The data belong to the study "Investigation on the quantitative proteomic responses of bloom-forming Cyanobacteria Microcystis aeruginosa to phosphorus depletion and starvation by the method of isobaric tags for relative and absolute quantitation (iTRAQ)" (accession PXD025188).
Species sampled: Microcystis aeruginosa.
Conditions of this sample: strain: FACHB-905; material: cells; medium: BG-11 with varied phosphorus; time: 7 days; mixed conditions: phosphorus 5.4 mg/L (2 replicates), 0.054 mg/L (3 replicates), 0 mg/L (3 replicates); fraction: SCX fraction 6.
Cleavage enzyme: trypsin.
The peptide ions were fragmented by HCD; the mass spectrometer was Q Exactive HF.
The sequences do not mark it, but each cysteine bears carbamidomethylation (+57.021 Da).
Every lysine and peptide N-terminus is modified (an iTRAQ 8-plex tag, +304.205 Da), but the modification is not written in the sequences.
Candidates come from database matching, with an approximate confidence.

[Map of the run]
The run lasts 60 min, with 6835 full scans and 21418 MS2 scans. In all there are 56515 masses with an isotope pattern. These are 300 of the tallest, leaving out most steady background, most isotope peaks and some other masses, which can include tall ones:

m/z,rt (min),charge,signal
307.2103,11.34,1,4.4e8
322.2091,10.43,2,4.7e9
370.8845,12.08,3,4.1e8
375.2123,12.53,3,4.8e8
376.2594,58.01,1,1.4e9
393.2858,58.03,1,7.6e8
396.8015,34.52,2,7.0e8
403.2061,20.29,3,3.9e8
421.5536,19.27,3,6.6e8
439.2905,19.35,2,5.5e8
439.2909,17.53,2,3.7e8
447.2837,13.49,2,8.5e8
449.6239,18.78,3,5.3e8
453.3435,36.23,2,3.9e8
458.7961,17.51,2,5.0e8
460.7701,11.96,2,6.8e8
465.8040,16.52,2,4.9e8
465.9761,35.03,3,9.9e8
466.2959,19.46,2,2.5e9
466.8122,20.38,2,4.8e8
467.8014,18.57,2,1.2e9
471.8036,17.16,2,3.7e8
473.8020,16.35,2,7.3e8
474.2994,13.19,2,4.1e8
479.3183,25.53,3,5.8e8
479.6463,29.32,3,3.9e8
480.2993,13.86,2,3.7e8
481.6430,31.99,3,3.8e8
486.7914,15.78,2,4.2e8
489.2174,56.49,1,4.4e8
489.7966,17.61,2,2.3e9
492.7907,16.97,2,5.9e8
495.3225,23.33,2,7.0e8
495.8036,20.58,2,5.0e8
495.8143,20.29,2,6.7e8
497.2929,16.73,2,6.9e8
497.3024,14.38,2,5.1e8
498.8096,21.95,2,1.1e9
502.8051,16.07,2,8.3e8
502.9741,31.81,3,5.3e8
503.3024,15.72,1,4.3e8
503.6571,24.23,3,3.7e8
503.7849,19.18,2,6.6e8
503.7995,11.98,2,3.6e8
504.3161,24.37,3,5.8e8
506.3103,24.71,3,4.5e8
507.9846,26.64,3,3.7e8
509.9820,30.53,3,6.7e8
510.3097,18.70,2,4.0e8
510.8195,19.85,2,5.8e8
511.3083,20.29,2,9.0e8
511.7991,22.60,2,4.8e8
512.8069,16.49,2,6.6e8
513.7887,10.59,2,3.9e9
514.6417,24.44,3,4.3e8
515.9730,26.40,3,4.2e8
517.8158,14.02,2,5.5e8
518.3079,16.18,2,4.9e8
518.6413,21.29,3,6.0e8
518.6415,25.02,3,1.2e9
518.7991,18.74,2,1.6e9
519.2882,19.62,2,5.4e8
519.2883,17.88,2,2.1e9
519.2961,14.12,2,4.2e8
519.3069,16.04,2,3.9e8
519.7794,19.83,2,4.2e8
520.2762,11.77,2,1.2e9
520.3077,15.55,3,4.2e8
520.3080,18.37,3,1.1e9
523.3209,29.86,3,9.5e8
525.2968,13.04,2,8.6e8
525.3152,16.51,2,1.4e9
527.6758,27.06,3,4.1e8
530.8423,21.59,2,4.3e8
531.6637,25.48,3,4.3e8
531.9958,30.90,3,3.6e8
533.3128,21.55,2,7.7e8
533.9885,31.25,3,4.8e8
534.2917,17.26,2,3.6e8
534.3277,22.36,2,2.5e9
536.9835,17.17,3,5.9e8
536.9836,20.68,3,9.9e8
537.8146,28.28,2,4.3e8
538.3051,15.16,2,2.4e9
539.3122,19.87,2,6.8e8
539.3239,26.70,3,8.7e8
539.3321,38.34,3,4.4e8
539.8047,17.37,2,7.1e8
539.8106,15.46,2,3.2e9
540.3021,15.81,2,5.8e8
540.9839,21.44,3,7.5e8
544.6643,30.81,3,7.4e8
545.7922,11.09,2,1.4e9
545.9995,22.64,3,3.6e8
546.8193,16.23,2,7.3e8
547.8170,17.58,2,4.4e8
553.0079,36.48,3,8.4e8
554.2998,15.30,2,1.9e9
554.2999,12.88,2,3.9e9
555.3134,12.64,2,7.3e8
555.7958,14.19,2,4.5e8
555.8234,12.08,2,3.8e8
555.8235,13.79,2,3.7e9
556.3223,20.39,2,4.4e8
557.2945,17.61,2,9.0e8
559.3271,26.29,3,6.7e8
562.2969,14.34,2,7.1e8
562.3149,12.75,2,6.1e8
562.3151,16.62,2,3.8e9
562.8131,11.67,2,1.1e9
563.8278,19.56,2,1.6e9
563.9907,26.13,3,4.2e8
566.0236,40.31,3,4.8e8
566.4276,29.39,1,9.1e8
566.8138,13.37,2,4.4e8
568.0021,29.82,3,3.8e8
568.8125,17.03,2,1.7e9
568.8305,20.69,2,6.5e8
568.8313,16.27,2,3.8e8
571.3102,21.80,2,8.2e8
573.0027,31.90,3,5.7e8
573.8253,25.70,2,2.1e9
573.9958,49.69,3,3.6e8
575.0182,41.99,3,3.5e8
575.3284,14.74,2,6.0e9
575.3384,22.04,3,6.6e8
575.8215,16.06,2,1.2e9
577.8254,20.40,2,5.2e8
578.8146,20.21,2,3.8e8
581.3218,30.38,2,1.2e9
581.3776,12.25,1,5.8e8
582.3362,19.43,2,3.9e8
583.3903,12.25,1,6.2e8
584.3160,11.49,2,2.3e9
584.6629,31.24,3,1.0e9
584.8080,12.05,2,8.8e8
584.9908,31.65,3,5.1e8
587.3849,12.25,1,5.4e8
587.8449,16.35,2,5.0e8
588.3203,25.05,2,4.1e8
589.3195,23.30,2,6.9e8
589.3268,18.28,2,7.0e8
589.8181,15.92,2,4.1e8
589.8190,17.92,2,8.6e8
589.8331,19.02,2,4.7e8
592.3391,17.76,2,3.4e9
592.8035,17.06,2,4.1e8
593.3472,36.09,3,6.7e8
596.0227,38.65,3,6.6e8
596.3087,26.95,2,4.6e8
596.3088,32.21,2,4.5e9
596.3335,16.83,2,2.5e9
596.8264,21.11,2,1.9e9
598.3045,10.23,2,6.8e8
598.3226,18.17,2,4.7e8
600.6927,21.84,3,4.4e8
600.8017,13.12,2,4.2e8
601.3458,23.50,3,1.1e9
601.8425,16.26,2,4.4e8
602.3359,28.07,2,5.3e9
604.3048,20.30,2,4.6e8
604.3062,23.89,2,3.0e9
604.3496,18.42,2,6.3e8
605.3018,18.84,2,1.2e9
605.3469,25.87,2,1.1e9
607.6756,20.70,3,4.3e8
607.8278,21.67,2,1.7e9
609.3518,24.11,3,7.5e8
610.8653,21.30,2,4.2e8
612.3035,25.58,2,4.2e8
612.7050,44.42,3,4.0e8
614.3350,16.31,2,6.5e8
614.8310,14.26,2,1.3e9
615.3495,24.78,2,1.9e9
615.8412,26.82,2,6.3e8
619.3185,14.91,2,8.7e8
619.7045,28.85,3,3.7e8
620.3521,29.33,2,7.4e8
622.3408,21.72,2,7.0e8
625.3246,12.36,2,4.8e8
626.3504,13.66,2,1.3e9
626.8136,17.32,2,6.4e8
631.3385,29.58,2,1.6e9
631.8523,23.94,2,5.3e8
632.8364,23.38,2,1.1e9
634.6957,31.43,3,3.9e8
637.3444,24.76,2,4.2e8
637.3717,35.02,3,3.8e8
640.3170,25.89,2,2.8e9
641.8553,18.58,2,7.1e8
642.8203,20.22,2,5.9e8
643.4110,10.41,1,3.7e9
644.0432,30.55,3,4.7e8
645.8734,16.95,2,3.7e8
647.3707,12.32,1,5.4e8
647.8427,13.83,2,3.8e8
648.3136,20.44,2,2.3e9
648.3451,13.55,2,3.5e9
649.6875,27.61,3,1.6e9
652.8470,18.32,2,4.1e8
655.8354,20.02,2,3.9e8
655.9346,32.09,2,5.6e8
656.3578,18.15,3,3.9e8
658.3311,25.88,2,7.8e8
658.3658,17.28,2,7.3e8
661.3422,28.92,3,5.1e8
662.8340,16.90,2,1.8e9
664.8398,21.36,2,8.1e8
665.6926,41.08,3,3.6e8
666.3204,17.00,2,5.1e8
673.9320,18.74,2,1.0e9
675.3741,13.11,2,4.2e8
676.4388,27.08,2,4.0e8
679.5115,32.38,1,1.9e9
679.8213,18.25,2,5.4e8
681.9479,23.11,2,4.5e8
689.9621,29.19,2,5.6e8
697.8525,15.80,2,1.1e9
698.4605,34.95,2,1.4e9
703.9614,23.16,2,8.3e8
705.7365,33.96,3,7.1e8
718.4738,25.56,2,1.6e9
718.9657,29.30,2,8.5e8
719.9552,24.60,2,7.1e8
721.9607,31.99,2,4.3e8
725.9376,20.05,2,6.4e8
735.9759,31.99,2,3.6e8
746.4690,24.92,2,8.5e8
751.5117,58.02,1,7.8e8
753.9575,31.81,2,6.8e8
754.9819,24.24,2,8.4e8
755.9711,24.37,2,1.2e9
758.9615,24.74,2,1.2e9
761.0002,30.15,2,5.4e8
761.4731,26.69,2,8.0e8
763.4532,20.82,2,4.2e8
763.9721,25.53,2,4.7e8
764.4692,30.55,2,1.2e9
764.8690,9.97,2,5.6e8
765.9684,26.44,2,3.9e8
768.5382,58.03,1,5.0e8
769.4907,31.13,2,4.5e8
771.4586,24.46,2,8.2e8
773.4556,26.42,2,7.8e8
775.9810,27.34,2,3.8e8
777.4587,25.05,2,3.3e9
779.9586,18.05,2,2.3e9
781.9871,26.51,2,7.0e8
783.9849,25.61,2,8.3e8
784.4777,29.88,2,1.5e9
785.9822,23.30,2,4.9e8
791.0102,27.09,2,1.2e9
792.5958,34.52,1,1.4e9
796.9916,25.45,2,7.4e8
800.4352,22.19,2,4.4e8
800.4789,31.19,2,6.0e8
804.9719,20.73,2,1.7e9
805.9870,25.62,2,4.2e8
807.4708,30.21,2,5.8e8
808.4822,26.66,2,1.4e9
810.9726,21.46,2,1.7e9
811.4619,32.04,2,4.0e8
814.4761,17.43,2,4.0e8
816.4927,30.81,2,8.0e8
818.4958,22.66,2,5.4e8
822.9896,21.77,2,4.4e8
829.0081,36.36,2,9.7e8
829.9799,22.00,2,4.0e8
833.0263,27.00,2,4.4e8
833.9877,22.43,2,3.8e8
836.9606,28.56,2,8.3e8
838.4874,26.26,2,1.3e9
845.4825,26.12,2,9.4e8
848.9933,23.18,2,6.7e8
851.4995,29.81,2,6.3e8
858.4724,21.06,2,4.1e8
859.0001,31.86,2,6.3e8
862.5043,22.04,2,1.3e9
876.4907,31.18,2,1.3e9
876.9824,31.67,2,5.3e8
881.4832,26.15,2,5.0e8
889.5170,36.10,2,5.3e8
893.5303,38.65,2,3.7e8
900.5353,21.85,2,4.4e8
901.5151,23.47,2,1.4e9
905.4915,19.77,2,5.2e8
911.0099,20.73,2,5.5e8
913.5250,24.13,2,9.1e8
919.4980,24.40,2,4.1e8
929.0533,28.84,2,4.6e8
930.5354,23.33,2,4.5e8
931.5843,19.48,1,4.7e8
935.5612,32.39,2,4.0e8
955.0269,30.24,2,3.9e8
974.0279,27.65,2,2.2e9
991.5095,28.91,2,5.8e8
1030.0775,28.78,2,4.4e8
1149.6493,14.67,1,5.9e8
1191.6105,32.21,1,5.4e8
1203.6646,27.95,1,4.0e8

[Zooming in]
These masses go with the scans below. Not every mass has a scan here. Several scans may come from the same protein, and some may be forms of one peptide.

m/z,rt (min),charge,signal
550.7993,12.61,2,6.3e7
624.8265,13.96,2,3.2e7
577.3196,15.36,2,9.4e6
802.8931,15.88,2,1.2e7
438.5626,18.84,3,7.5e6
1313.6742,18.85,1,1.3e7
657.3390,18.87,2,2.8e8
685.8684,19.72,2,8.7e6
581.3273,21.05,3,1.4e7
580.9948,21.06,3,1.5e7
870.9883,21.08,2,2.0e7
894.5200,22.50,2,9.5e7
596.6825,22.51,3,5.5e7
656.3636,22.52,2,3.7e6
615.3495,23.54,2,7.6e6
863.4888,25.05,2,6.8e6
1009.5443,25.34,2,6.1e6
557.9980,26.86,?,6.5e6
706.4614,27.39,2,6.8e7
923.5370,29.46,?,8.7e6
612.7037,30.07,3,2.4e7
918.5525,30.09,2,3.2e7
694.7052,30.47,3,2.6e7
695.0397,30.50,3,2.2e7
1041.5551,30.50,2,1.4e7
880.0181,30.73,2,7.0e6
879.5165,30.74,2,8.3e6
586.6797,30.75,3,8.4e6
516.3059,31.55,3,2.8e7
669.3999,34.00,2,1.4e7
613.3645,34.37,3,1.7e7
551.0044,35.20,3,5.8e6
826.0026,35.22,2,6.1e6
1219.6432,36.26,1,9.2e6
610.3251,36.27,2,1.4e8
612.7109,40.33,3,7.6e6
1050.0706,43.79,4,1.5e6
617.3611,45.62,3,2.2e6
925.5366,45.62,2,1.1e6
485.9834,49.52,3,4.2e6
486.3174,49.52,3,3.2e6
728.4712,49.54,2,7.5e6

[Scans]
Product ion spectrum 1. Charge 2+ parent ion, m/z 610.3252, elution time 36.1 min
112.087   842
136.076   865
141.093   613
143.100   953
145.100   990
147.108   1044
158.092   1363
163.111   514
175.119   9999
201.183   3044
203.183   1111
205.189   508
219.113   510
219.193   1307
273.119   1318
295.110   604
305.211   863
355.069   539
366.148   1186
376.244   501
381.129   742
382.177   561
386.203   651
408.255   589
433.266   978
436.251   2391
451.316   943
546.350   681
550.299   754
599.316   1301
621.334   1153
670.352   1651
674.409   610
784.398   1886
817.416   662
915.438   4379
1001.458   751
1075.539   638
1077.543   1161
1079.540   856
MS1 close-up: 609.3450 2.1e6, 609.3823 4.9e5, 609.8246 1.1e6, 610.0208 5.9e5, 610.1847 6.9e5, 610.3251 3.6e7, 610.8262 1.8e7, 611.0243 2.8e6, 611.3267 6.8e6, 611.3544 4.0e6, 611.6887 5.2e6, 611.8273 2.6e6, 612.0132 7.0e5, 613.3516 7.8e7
Potential peptides:
* MYAFLDR (99%)
Annotation: 175.119 [y1], 550.299 [y4], 621.334 [y5], 784.398 [y6], 436.251 [b1], 599.316 [b2], 670.352 [b3], 817.416 [b4], 158.092 [y1-17], 273.119 [y2-17], 386.203 [y3-17], 408.255 [a1], 219.113 [int AF], 382.177 [int YAF], 112.087 [imm(R-17)], 136.076 [imm(Y)], 305.211 [cleaved tag]

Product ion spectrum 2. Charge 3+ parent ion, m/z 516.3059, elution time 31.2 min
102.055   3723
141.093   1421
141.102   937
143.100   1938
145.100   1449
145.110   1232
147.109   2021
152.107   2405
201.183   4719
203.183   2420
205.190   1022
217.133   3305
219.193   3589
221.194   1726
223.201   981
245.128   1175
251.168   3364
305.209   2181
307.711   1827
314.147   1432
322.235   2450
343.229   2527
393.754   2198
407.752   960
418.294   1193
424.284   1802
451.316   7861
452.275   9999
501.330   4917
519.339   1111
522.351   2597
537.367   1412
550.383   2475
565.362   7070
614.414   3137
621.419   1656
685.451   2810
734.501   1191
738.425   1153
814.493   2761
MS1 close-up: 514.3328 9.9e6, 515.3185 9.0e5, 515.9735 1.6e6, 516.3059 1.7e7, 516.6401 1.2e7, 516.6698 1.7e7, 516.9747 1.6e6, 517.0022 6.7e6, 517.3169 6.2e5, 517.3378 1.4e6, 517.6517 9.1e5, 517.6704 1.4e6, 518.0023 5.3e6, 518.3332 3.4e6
Potential peptides:
* FIPFSEAK (99%)
Annotation: 451.316 [y1], 522.351 [y2], 738.425 [y4], 452.275 [b1], 565.362 [b2], 424.284 [a1], 537.367 [a2], 102.055 [imm(E)], 305.209 [cleaved tag]

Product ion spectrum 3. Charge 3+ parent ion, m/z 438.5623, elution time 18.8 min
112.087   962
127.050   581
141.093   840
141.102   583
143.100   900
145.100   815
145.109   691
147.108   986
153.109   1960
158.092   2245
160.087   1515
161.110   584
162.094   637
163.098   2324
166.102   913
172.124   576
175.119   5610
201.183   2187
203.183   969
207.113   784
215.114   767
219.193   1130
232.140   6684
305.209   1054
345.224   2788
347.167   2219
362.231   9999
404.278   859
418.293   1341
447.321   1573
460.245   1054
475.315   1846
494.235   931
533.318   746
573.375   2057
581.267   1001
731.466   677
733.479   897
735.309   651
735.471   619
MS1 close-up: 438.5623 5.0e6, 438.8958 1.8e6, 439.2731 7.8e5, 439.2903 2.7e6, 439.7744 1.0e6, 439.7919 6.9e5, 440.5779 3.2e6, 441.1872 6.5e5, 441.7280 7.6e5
Potential peptides:
* GISGNSFDGR (99%)
Annotation: 175.119 [y1], 232.140 [y2], 347.167 [y3], 494.235 [y4], 581.267 [y5], 362.231 [b1], 475.315 [b2], 158.092 [y1-17], 215.114 [y2-17], 735.309 [y7-17], 447.321 [a2], 112.087 [imm(R-17)]

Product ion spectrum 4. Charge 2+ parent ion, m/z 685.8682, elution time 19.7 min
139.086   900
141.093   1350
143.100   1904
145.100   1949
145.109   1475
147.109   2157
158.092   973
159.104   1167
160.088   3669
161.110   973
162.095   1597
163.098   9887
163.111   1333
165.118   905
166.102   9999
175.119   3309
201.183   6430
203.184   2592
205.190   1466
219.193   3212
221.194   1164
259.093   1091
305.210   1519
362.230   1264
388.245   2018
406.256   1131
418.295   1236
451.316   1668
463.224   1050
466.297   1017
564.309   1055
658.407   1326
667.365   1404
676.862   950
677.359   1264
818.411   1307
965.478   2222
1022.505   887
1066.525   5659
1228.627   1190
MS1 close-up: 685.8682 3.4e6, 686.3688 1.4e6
Potential peptides:
* TFNLQSNSR (99%)
Annotation: 175.119 [y1], 463.224 [y4], 818.411 [y7], 965.478 [y8], 406.256 [b1], 667.365 [b3], 158.092 [y1-17], 676.862 [parent-18^2], 677.359 [parent-17^2], 305.210 [cleaved tag]

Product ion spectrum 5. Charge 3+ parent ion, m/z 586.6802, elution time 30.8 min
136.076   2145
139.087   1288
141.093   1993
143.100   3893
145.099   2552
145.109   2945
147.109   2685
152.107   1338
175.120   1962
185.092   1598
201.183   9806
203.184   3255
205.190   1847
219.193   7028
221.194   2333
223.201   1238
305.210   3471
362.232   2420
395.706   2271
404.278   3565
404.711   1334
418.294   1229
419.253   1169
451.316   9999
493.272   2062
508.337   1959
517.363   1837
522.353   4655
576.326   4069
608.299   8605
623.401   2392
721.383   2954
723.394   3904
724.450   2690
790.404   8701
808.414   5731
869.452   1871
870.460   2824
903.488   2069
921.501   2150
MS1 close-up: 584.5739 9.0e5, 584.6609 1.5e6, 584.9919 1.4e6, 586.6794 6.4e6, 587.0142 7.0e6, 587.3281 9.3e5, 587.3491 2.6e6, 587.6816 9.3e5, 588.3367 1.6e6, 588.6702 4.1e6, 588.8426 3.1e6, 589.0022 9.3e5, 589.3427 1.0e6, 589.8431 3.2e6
Potential peptides:
* GMDISIITTAK (99%)
Annotation: 451.316 [y1], 522.353 [y2], 623.401 [y3], 724.450 [y4], 362.232 [b1], 493.272 [b2], 608.299 [b3], 721.383 [b4], 808.414 [b5], 921.501 [b6], 790.404 [b5-18], 903.488 [b6-18], 305.210 [cleaved tag]

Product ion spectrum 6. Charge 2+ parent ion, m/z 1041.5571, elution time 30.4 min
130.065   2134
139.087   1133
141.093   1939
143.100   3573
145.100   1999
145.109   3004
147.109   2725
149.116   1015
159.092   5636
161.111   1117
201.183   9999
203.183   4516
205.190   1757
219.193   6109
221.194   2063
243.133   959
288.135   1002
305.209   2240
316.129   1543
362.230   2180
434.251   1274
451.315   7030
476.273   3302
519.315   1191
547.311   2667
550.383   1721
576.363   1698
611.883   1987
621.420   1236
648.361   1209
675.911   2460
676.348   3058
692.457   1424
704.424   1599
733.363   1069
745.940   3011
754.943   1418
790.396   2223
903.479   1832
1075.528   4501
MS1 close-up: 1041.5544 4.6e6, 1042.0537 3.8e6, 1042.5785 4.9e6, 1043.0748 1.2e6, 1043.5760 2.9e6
Potential peptides:
* GNAEGGLGDWEAAVK (99%)
Annotation: 451.315 [y1], 550.383 [y2], 621.420 [y3], 692.457 [y4], 362.230 [b1], 476.273 [b2], 547.311 [b3], 676.348 [b4], 790.396 [b6], 903.479 [b7], 1075.528 [b9], 519.315 [a3], 648.361 [a4], 159.092 [imm(W)], 305.209 [cleaved tag]

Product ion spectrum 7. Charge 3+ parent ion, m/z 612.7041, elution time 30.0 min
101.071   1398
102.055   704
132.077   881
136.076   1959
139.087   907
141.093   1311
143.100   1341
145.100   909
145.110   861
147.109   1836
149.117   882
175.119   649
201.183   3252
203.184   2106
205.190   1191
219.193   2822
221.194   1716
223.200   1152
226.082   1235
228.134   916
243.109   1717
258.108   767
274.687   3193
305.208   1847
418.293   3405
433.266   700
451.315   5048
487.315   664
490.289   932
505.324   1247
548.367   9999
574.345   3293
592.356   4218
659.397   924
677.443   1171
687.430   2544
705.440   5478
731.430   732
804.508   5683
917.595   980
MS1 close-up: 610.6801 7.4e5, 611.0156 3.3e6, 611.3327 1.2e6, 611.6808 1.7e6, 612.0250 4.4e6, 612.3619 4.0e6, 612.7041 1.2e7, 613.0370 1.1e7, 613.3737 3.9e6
Potential peptides:
* LSSIVLNQEPK (99%)
Annotation: 451.315 [y1], 548.367 [y2], 274.687 [y2^2], 418.293 [b1], 505.324 [b2], 592.356 [b3], 705.440 [b4], 804.508 [b5], 917.595 [b6], 659.397 [y3-18], 487.315 [b2-18], 574.345 [b3-18], 687.430 [b4-18], 677.443 [a4], 228.134 [int LN], 243.109 [int NQ], 258.108 [int QE], 101.071 [imm(Q)], 102.055 [imm(E)], 305.208 [cleaved tag]

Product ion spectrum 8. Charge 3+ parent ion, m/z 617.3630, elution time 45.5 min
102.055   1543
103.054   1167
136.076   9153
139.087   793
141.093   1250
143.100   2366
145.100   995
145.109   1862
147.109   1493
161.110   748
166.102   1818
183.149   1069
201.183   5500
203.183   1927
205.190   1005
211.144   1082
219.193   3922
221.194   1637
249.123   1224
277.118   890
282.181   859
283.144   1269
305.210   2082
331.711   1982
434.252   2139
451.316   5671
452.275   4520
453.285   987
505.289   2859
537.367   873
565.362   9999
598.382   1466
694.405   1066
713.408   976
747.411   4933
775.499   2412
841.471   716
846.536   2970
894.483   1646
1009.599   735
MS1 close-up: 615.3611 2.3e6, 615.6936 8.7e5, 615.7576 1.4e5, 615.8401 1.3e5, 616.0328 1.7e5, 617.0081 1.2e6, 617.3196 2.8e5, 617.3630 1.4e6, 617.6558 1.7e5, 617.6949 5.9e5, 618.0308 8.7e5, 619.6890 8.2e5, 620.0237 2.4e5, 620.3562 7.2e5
Potential peptides:
* FLPLAYFENK (99%)
Annotation: 451.316 [y1], 694.405 [y3], 841.471 [y4], 452.275 [b1], 565.362 [b2], 775.499 [b4], 846.536 [b5], 1009.599 [b6], 537.367 [a2], 183.149 [int LP-28], 211.144 [int LP], 249.123 [int FE-28], 277.118 [int FE], 282.181 [int PLA], 102.055 [imm(E)], 136.076 [imm(Y)], 305.210 [cleaved tag]

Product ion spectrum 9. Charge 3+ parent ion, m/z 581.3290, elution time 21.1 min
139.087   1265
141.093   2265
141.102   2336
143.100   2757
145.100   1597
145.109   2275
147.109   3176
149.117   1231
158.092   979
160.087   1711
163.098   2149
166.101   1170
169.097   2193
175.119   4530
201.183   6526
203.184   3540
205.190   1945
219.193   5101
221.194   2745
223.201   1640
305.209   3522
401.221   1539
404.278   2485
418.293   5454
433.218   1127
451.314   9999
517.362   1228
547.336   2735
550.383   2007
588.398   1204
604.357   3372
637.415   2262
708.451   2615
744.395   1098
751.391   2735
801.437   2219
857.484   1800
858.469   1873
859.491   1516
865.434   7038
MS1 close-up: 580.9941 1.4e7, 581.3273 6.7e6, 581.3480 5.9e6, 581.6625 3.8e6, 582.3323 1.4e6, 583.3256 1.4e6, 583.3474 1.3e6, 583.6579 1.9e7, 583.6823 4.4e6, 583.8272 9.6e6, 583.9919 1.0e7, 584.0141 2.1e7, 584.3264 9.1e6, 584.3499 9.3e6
Potential peptides:
* LEGM[+15.9949]NPAASVK via the M+1 peak (99%)
Annotation: 451.314 [y1], 550.383 [y2], 637.415 [y3], 708.451 [y4], 418.293 [b1], 547.336 [b2], 604.357 [b3], 751.391 [b4], 865.434 [b5], 801.437 [b5-64], 305.209 [cleaved tag]

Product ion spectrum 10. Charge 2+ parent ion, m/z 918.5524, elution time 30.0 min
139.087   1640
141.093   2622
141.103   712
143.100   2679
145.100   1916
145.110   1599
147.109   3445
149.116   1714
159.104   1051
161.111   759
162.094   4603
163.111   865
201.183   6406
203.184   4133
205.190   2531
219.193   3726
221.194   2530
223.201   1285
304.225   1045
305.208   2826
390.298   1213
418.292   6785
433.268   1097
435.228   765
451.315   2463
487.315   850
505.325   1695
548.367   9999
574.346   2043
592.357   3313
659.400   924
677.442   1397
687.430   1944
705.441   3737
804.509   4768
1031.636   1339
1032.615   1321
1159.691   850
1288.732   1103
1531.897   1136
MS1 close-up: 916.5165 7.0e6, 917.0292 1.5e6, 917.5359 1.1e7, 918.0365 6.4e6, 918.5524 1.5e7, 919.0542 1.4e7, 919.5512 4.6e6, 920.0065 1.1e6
Same neutral mass as scan 7, at another charge and at about the same time. Recurring here: scan 7's b1, b2, b3, b4, b5, y1 and y2.
Potential peptides:
* LSSIVLNQEPK (99%)
Annotation: 451.315 [y1], 548.367 [y2], 418.292 [b1], 505.325 [b2], 592.357 [b3], 705.441 [b4], 804.509 [b5], 1031.636 [b7], 1159.691 [b8], 1288.732 [b9], 659.400 [y3-18], 487.315 [b2-18], 574.346 [b3-18], 687.430 [b4-18], 390.298 [a1], 677.442 [a4], 305.208 [cleaved tag]

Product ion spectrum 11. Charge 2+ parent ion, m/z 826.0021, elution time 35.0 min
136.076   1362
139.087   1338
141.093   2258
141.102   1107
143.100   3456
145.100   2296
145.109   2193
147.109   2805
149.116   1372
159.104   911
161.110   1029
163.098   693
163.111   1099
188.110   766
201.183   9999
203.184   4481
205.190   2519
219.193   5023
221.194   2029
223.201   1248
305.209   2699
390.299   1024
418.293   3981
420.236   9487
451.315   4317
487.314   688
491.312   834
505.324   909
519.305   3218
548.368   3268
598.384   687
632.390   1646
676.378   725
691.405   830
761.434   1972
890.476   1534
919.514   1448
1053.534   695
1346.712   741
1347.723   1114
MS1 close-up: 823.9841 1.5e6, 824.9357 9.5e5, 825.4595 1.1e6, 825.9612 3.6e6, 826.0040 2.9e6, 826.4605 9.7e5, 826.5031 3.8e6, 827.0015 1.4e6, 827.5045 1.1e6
Potential peptides:
* ISWVEIAPK (85%)
Annotation: 451.315 [y1], 548.368 [y2], 418.293 [b1], 505.324 [b2], 691.405 [b3], 919.514 [b5], 487.314 [b2-18], 390.299 [a1], 305.209 [cleaved tag]

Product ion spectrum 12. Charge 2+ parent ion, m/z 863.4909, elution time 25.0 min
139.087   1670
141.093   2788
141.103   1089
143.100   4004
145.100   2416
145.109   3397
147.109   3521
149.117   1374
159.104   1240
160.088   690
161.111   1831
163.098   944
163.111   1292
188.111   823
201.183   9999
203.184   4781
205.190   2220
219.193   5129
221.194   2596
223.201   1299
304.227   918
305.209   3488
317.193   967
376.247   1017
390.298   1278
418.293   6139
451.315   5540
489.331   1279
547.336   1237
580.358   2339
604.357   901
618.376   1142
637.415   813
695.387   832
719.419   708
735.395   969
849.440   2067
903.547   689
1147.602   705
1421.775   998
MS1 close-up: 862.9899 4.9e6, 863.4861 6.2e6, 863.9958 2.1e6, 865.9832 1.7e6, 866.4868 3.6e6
Potential peptides:
* LEGMNPAASVK via the M+1 peak (99%)
Annotation: 451.315 [y1], 637.415 [y3], 418.293 [b1], 547.336 [b2], 604.357 [b3], 735.395 [b4], 849.440 [b5], 390.298 [a1], 305.209 [cleaved tag]

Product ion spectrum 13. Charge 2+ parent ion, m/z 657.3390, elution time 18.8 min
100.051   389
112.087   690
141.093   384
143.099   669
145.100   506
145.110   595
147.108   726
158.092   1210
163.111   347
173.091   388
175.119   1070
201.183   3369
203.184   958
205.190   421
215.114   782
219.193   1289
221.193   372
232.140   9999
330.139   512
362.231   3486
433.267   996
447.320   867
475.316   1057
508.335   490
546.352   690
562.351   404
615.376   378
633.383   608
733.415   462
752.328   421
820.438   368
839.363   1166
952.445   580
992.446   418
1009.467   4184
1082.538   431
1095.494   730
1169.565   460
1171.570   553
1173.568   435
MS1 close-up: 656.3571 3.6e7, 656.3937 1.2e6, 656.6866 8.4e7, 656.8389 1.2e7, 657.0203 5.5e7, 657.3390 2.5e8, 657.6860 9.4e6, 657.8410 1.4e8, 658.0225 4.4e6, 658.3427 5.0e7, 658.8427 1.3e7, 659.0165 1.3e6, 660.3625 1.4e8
Same neutral mass as scan 3, in a different charge state and at about the same time. Recurring here: that scan's b1, b2, y1 and y2.
Potential peptides:
* GISGNSFDGR (99%)
Annotation: 175.119 [y1], 232.140 [y2], 752.328 [y7], 839.363 [y8], 952.445 [y9], 362.231 [b1], 475.316 [b2], 562.351 [b3], 733.415 [b5], 820.438 [b6], 1082.538 [b8], 158.092 [y1-17], 215.114 [y2-17], 330.139 [y3-17], 447.320 [a2], 112.087 [imm(R-17)]

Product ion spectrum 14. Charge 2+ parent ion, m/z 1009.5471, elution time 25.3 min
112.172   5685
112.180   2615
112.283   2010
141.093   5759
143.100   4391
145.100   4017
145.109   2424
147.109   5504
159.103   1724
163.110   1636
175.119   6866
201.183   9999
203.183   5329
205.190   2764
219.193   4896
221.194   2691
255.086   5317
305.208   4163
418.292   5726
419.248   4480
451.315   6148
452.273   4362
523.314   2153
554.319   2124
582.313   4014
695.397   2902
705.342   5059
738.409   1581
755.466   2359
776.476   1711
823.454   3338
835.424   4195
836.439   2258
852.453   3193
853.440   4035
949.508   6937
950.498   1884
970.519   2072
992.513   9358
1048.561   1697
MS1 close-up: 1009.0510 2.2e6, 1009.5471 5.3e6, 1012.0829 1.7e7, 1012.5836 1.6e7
Potential peptides:
* NYIQFPDQQEK (80%)
Annotation: 451.315 [y1], 419.248 [b1], 582.313 [b2], 695.397 [b3], 823.454 [b4], 970.519 [b5], 554.319 [a2], 305.208 [cleaved tag]

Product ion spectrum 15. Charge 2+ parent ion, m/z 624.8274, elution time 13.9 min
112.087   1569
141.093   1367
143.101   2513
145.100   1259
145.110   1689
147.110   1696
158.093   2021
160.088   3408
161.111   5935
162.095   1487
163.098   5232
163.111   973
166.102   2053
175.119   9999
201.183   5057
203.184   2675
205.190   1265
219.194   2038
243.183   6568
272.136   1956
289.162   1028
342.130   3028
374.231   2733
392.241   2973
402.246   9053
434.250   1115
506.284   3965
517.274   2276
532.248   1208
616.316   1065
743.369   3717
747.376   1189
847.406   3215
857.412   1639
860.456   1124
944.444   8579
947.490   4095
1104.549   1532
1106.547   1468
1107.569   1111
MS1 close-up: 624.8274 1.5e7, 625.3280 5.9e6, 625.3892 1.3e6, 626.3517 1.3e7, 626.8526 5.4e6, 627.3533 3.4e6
Potential peptides:
* SNPEDINR (99%)
Annotation: 175.119 [y1], 289.162 [y2], 402.246 [y3], 517.274 [y4], 743.369 [y6], 857.412 [y7], 392.241 [b1], 506.284 [b2], 847.406 [b5], 158.093 [y1-17], 272.136 [y2-17], 616.316 [parent-17^2], 342.130 [int PED], 112.087 [imm(R-17)]

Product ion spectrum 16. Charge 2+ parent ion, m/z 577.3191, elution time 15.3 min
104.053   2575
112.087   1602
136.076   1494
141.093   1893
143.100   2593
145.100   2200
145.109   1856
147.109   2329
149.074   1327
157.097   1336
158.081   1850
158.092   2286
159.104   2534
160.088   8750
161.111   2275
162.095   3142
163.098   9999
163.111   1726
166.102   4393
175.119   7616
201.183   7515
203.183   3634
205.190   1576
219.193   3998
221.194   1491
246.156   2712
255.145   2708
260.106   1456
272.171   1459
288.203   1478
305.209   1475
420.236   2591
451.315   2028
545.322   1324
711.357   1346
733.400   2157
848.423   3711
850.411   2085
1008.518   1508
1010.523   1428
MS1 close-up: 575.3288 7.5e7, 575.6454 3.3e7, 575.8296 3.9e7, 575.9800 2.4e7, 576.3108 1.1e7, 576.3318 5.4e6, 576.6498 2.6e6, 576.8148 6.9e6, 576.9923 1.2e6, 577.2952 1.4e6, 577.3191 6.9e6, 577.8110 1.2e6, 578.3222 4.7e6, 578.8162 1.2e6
Potential peptides:
* DQYVAPR via the M+1 peak (90%)
Annotation: 175.119 [y1], 272.171 [y2], 733.400 [y6], 420.236 [b1], 711.357 [b3], 158.092 [y1-17], 255.145 [y2-17], 112.087 [imm(R-17)], 136.076 [imm(Y)]

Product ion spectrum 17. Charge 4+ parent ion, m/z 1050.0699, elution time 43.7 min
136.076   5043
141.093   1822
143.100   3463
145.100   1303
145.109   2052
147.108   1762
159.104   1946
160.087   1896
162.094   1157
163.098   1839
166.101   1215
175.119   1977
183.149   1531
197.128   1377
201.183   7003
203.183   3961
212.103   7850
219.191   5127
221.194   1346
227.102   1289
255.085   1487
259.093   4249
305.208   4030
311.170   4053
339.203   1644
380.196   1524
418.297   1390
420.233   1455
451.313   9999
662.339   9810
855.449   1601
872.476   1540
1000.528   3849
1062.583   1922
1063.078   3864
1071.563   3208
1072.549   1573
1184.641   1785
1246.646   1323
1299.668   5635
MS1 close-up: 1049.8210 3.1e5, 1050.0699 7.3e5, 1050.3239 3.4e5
Potential peptides:
* DNQPIQAIDPNVTFTLPVVNLQNLSHSEQQVK via the M+2 peak (70%)
* DNQPIQAIDPNVTFTLPVVN[+0.9840]LQNLSHSEQQVK via the M+1 peak (5%)
* DNQPIQAIDPNVTFTLPVVNLQN[+0.9840]LSHSEQQVK via the M+1 peak (5%)
* DNQPIQAIDPN[+0.9840]VTFTLPVVNLQNLSHSEQQVK via the M+1 peak (5%)
Annotation under the best match: 451.313 [y1], 1246.646 [y8], 1062.583 [y16^2], 420.233 [b1], 662.339 [b3], 872.476 [b5], 1000.528 [b6], 1071.563 [b7], 1184.641 [b8], 1299.668 [b9], 855.449 [b5-17], 311.170 [int PNV], 305.208 [cleaved tag], 1063.078 [y16^2 M+1]

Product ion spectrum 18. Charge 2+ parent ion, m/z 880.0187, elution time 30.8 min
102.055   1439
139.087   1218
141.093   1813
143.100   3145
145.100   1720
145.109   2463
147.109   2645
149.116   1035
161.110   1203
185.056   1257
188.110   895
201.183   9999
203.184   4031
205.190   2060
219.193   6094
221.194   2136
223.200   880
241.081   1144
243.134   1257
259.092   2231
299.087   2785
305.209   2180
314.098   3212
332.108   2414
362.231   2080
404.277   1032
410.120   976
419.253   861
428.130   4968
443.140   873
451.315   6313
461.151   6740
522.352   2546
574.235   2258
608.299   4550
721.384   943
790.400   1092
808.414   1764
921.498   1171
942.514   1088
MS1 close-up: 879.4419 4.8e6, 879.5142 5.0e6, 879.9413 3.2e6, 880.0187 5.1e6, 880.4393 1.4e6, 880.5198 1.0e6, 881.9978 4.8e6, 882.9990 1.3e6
Potential peptides:
* GMDISIITTAK via the M+1 peak (99%)
Annotation: 451.315 [y1], 522.352 [y2], 362.231 [b1], 608.299 [b3], 721.384 [b4], 808.414 [b5], 921.498 [b6], 790.400 [b5-18], 305.209 [cleaved tag]

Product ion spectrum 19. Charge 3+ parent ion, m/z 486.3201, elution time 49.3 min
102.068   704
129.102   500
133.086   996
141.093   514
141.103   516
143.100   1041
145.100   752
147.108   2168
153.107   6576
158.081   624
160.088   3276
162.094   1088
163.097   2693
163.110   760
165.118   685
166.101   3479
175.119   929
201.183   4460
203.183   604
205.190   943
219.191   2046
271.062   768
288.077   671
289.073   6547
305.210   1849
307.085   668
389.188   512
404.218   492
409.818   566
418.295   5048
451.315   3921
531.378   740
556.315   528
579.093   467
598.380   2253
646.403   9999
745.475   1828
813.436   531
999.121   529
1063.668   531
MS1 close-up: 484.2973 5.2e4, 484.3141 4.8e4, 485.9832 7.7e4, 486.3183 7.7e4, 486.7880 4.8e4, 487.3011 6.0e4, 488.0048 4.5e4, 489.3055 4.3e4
Potential peptides:
* LLDVLFK via the M+1 peak (99%)
Annotation: 451.315 [y1], 598.380 [y2], 418.295 [b1], 531.378 [b2], 646.403 [b3], 745.475 [b4], 305.210 [cleaved tag]

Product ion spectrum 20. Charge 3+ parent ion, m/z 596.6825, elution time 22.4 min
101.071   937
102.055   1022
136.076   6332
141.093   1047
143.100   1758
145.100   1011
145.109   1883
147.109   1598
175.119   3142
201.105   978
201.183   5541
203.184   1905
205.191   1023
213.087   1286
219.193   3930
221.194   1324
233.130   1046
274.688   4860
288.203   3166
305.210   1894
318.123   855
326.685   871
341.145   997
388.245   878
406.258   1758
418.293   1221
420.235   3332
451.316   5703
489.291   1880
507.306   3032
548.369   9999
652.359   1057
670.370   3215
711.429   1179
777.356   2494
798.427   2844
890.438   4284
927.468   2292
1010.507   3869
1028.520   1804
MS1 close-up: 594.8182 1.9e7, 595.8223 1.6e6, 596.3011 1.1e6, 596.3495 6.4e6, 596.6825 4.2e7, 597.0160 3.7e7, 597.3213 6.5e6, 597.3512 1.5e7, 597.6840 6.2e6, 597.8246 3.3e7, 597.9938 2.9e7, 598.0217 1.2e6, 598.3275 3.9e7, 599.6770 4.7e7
Potential peptides:
* TTYQETIVPK (99%)
Annotation: 451.316 [y1], 548.369 [y2], 274.688 [y2^2], 406.258 [b1], 507.306 [b2], 670.370 [b3], 798.427 [b4], 927.468 [b5], 1028.520 [b6], 489.291 [b2-18], 652.359 [b3-18], 1010.507 [b6-18], 101.071 [imm(Q)], 102.055 [imm(E)], 136.076 [imm(Y)], 305.210 [cleaved tag]

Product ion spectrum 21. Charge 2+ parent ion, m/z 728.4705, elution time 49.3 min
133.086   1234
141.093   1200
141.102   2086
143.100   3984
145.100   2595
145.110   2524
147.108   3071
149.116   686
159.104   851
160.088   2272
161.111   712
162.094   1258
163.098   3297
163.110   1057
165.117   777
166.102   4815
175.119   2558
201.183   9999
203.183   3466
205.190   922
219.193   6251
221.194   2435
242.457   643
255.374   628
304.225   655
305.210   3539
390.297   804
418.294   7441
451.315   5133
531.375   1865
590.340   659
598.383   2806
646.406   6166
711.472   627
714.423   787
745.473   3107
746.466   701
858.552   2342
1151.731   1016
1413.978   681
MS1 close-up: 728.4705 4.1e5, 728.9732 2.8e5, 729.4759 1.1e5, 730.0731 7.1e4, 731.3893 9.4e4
Potential peptides:
* LLDVLFK (85%)
Annotation: 451.315 [y1], 598.383 [y2], 711.472 [y3], 418.294 [b1], 531.375 [b2], 646.406 [b3], 745.473 [b4], 858.552 [b5], 390.297 [a1], 305.210 [cleaved tag]

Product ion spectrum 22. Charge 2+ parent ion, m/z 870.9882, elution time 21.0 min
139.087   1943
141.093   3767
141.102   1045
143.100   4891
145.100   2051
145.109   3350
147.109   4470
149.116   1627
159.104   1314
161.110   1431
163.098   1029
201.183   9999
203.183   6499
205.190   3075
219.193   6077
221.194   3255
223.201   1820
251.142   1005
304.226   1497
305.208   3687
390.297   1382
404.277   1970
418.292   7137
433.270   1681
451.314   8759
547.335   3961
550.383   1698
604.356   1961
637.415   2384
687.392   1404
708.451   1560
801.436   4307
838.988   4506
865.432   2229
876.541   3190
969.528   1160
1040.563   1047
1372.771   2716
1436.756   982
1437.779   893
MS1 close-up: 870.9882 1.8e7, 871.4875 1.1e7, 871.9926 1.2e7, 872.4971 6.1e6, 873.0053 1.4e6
Potential peptides:
* LEGM[+15.9949]NPAASVK (99%)
Annotation: 451.314 [y1], 550.383 [y2], 637.415 [y3], 708.451 [y4], 876.541 [y6], 418.292 [b1], 547.335 [b2], 604.356 [b3], 865.432 [b5], 687.392 [b4-64], 801.436 [b5-64], 969.528 [b7-64], 1040.563 [b8-64], 390.297 [a1], 838.988 [parent-64^2], 305.208 [cleaved tag]

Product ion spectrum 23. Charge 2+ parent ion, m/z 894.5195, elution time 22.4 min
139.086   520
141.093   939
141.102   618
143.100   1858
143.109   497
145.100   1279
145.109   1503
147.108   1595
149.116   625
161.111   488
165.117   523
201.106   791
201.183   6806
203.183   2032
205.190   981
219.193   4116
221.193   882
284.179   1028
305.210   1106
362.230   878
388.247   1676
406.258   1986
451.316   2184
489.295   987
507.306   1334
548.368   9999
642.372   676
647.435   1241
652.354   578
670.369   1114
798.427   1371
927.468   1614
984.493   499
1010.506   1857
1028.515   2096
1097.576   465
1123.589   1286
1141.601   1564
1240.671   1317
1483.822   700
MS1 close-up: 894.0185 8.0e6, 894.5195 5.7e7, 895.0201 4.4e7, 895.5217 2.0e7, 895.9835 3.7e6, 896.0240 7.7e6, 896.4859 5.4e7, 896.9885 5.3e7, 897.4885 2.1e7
The same neutral mass as scan 20, in a different charge state and at about the same time. The peaks in common include scan 20's b1, b2, b3, b4, b5, b6, y1 and y2.
Potential peptides:
* TTYQETIVPK (99%)
Annotation: 451.316 [y1], 548.368 [y2], 647.435 [y3], 406.258 [b1], 507.306 [b2], 670.369 [b3], 798.427 [b4], 927.468 [b5], 1028.515 [b6], 1141.601 [b7], 1240.671 [b8], 489.295 [b2-18], 652.354 [b3-18], 1010.506 [b6-18], 1123.589 [b7-18], 642.372 [a3], 305.210 [cleaved tag]

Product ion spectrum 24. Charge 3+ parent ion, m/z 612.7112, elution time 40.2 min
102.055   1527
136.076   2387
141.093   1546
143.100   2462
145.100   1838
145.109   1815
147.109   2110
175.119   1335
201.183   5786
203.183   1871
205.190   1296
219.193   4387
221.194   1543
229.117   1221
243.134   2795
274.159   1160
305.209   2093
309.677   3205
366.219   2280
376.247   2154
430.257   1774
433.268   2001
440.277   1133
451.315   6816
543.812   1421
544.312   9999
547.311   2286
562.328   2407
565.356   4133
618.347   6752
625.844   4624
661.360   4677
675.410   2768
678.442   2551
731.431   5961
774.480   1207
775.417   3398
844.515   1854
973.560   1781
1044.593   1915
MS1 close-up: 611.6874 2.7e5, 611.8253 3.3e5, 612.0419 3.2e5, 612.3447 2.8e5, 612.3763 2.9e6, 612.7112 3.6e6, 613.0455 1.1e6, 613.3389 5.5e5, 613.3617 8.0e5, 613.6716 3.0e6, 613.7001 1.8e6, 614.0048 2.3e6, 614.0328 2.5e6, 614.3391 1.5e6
Potential peptides:
* QNAILEPIISK via the M+2 peak (99%)
Annotation: 451.315 [y1], 433.268 [b1], 547.311 [b2], 618.347 [b3], 731.431 [b4], 844.515 [b5], 973.560 [b6], 102.055 [imm(E)], 305.209 [cleaved tag]

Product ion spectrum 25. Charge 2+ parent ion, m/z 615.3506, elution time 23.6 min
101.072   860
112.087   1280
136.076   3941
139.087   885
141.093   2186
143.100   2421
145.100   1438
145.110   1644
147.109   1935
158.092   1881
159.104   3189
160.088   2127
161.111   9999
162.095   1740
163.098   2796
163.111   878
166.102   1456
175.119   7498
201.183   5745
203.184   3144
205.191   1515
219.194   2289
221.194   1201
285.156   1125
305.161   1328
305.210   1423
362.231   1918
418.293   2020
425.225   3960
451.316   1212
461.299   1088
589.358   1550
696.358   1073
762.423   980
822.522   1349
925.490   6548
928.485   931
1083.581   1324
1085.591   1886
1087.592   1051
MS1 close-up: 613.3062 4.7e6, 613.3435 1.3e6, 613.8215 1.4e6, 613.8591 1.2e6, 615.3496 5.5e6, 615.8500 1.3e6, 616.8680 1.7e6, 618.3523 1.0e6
Potential peptides:
* GVQVYGFR (50%)
Annotation: 175.119 [y1], 362.231 [b1], 461.299 [b2], 589.358 [b3], 158.092 [y1-17], 305.161 [y2-17], 101.072 [imm(Q)], 112.087 [imm(R-17)], 136.076 [imm(Y)]

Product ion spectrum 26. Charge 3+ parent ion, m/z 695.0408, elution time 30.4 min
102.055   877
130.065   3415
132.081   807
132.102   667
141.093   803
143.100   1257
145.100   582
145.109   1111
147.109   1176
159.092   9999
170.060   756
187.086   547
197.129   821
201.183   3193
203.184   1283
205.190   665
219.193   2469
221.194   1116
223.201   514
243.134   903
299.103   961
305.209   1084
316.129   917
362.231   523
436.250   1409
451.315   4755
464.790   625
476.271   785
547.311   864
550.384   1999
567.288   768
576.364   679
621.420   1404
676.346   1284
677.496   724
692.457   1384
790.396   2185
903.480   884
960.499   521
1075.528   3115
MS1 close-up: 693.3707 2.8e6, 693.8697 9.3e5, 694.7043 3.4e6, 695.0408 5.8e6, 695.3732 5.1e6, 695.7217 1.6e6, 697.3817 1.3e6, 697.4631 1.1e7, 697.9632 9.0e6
Potential peptides:
* GNAEGGLGDWEAAVK via the M+1 peak (99%)
Annotation: 451.315 [y1], 550.384 [y2], 621.420 [y3], 692.457 [y4], 362.231 [b1], 476.271 [b2], 547.311 [b3], 676.346 [b4], 790.396 [b6], 903.480 [b7], 960.499 [b8], 1075.528 [b9], 316.129 [int WE], 102.055 [imm(E)], 159.092 [imm(W)], 305.209 [cleaved tag]

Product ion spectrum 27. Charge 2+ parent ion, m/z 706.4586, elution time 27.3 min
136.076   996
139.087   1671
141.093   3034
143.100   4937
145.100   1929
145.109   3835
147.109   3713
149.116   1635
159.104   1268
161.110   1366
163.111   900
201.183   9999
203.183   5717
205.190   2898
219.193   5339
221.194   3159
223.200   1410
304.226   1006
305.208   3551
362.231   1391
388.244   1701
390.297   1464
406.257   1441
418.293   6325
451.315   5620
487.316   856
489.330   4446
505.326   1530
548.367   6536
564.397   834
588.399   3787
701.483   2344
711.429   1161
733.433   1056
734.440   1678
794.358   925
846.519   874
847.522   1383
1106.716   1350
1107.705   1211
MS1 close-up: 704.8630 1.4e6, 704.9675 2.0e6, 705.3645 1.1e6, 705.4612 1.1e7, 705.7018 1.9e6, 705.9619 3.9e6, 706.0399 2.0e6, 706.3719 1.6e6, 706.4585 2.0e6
Potential peptides:
* IAVIYPK (80%)
Annotation: 451.315 [y1], 548.367 [y2], 711.429 [y3], 418.293 [b1], 489.330 [b2], 588.399 [b3], 701.483 [b4], 390.297 [a1], 136.076 [imm(Y)], 305.208 [cleaved tag]

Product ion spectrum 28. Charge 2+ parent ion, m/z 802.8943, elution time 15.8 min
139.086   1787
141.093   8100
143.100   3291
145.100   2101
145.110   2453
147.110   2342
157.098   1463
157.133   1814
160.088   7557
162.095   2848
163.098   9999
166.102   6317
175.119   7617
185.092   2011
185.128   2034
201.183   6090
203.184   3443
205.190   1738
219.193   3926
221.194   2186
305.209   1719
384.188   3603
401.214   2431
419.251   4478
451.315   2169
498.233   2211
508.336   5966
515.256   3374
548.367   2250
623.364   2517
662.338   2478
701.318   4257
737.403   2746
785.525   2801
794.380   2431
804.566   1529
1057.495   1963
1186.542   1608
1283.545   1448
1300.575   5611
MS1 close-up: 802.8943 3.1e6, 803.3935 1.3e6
Potential peptides:
* NENLEGENPER (99%)
Annotation: 175.119 [y1], 401.214 [y3], 515.256 [y4], 701.318 [y6], 1057.495 [y9], 1186.542 [y10], 419.251 [b1], 662.338 [b3], 384.188 [y3-17], 498.233 [y4-17], 794.380 [parent-17^2]

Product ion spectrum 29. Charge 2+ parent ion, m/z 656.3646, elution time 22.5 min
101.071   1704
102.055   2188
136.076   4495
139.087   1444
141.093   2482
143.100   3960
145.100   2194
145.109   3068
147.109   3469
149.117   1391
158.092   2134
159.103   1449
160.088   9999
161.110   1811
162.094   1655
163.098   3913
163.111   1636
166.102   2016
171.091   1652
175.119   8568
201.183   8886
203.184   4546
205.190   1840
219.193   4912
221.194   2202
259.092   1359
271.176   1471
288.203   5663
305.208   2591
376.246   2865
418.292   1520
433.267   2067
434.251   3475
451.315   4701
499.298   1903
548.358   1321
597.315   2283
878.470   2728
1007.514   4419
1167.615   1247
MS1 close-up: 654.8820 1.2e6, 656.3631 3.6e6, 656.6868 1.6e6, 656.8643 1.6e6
Potential peptides:
* EYLQGEIR (60%)
Annotation: 175.119 [y1], 288.203 [y2], 878.470 [y7], 434.251 [b1], 597.315 [b2], 158.092 [y1-17], 271.176 [y2-17], 101.071 [imm(Q)], 102.055 [imm(E)], 136.076 [imm(Y)]

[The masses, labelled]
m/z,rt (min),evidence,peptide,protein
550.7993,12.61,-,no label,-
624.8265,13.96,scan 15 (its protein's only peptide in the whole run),SNPEDINR,RND multidrug efflux transporter (B0JNK5) (rests on one peptide)
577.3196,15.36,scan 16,DQYVAPR via the M+1 peak,mcnC
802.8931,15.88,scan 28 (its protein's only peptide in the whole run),NENLEGENPER,Homocysteine biosynthesis enzyme sulfur-incorporation domain-containing protein (B0JWA9) (rests on one peptide)
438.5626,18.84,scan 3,GISGNSFDGR,rplE
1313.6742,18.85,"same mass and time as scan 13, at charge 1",GISGNSFDGR,rplE
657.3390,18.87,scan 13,GISGNSFDGR,rplE
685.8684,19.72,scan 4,TFNLQSNSR,mcnC
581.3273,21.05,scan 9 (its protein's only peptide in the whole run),LEGM[+15.9949]NPAASVK via the M+1 peak,cysK (rests on one peptide)
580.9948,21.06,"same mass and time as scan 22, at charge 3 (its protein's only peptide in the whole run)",LEGM[+15.9949]NPAASVK,cysK (rests on one peptide)
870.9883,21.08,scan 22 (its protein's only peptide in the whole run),LEGM[+15.9949]NPAASVK,cysK (rests on one peptide)
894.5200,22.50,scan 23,TTYQETIVPK,rplE
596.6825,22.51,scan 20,TTYQETIVPK,rplE
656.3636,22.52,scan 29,EYLQGEIR (uncertain),"mcnC, if the peptide is right"
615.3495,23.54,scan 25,GVQVYGFR (only a guess),"comM, if the peptide is right"
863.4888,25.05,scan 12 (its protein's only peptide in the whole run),LEGMNPAASVK via the M+1 peak,cysK (rests on one peptide)
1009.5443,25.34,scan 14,NYIQFPDQQEK (uncertain),-
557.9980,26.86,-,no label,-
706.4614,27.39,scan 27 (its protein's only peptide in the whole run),IAVIYPK (uncertain),"DUF29 domain-containing protein (B0JXP9), if the peptide is right (rests on one peptide)"
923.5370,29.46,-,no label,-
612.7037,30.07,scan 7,LSSIVLNQEPK,ilvE
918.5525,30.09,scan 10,LSSIVLNQEPK,ilvE
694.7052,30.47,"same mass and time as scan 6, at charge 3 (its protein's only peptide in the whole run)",GNAEGGLGDWEAAVK,Tetratricopeptide repeat protein (B0JFN5) (rests on one peptide)
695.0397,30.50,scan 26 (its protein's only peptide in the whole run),GNAEGGLGDWEAAVK via the M+1 peak,Tetratricopeptide repeat protein (B0JFN5) (rests on one peptide)
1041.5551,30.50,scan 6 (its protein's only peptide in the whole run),GNAEGGLGDWEAAVK,Tetratricopeptide repeat protein (B0JFN5) (rests on one peptide)
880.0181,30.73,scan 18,GMDISIITTAK via the M+1 peak,rplE
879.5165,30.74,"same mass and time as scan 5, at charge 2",GMDISIITTAK,rplE
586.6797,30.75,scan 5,GMDISIITTAK,rplE
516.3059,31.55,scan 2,FIPFSEAK,ilvE
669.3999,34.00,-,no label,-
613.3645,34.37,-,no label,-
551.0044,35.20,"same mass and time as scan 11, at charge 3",ISWVEIAPK,mcnC
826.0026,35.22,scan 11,ISWVEIAPK,mcnC
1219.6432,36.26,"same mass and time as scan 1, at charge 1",MYAFLDR,rplE
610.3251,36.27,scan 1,MYAFLDR,rplE
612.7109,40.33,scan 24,QNAILEPIISK via the M+2 peak,mcnC
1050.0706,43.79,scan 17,DNQPIQAIDPNVTFTLPVVNLQNLSHSEQQVK via the M+2 peak (uncertain),mcnC
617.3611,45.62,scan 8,FLPLAYFENK,ilvE
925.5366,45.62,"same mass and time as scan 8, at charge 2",FLPLAYFENK,ilvE
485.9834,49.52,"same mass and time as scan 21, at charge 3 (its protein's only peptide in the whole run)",LLDVLFK,Protein kinase domain-containing protein (B0JWL9) (rests on one peptide)
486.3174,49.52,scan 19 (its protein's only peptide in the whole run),LLDVLFK via the M+1 peak,Protein kinase domain-containing protein (B0JWL9) (rests on one peptide)
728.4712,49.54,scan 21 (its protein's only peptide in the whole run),LLDVLFK,Protein kinase domain-containing protein (B0JWL9) (rests on one peptide)

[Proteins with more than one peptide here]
- Scans 1, 3, 5, 13, 18, 20 and 23: 4 peptides of Large ribosomal subunit protein uL5 (rplE, B0JHZ1). These scans cover residues 7-16, 97-103, 117-126 and 152-162 of its 179 residues.
- Scans 2, 7, 8 and 10: 3 peptides of Branched-chain-amino-acid aminotransferase (ilvE, B0JQ09). These scans cover residues 8-25 and 287-297 of its 307 residues.
- Scans 4, 11, 16, 17 and 24: 5 peptides of McnC protein (mcnC, B0JJW9). These scans cover residues 2062-2068, 2796-2804, 3286-3317, 4384-4392 and 4527-4537 of its 4724 residues. Scan 29 may belong here too.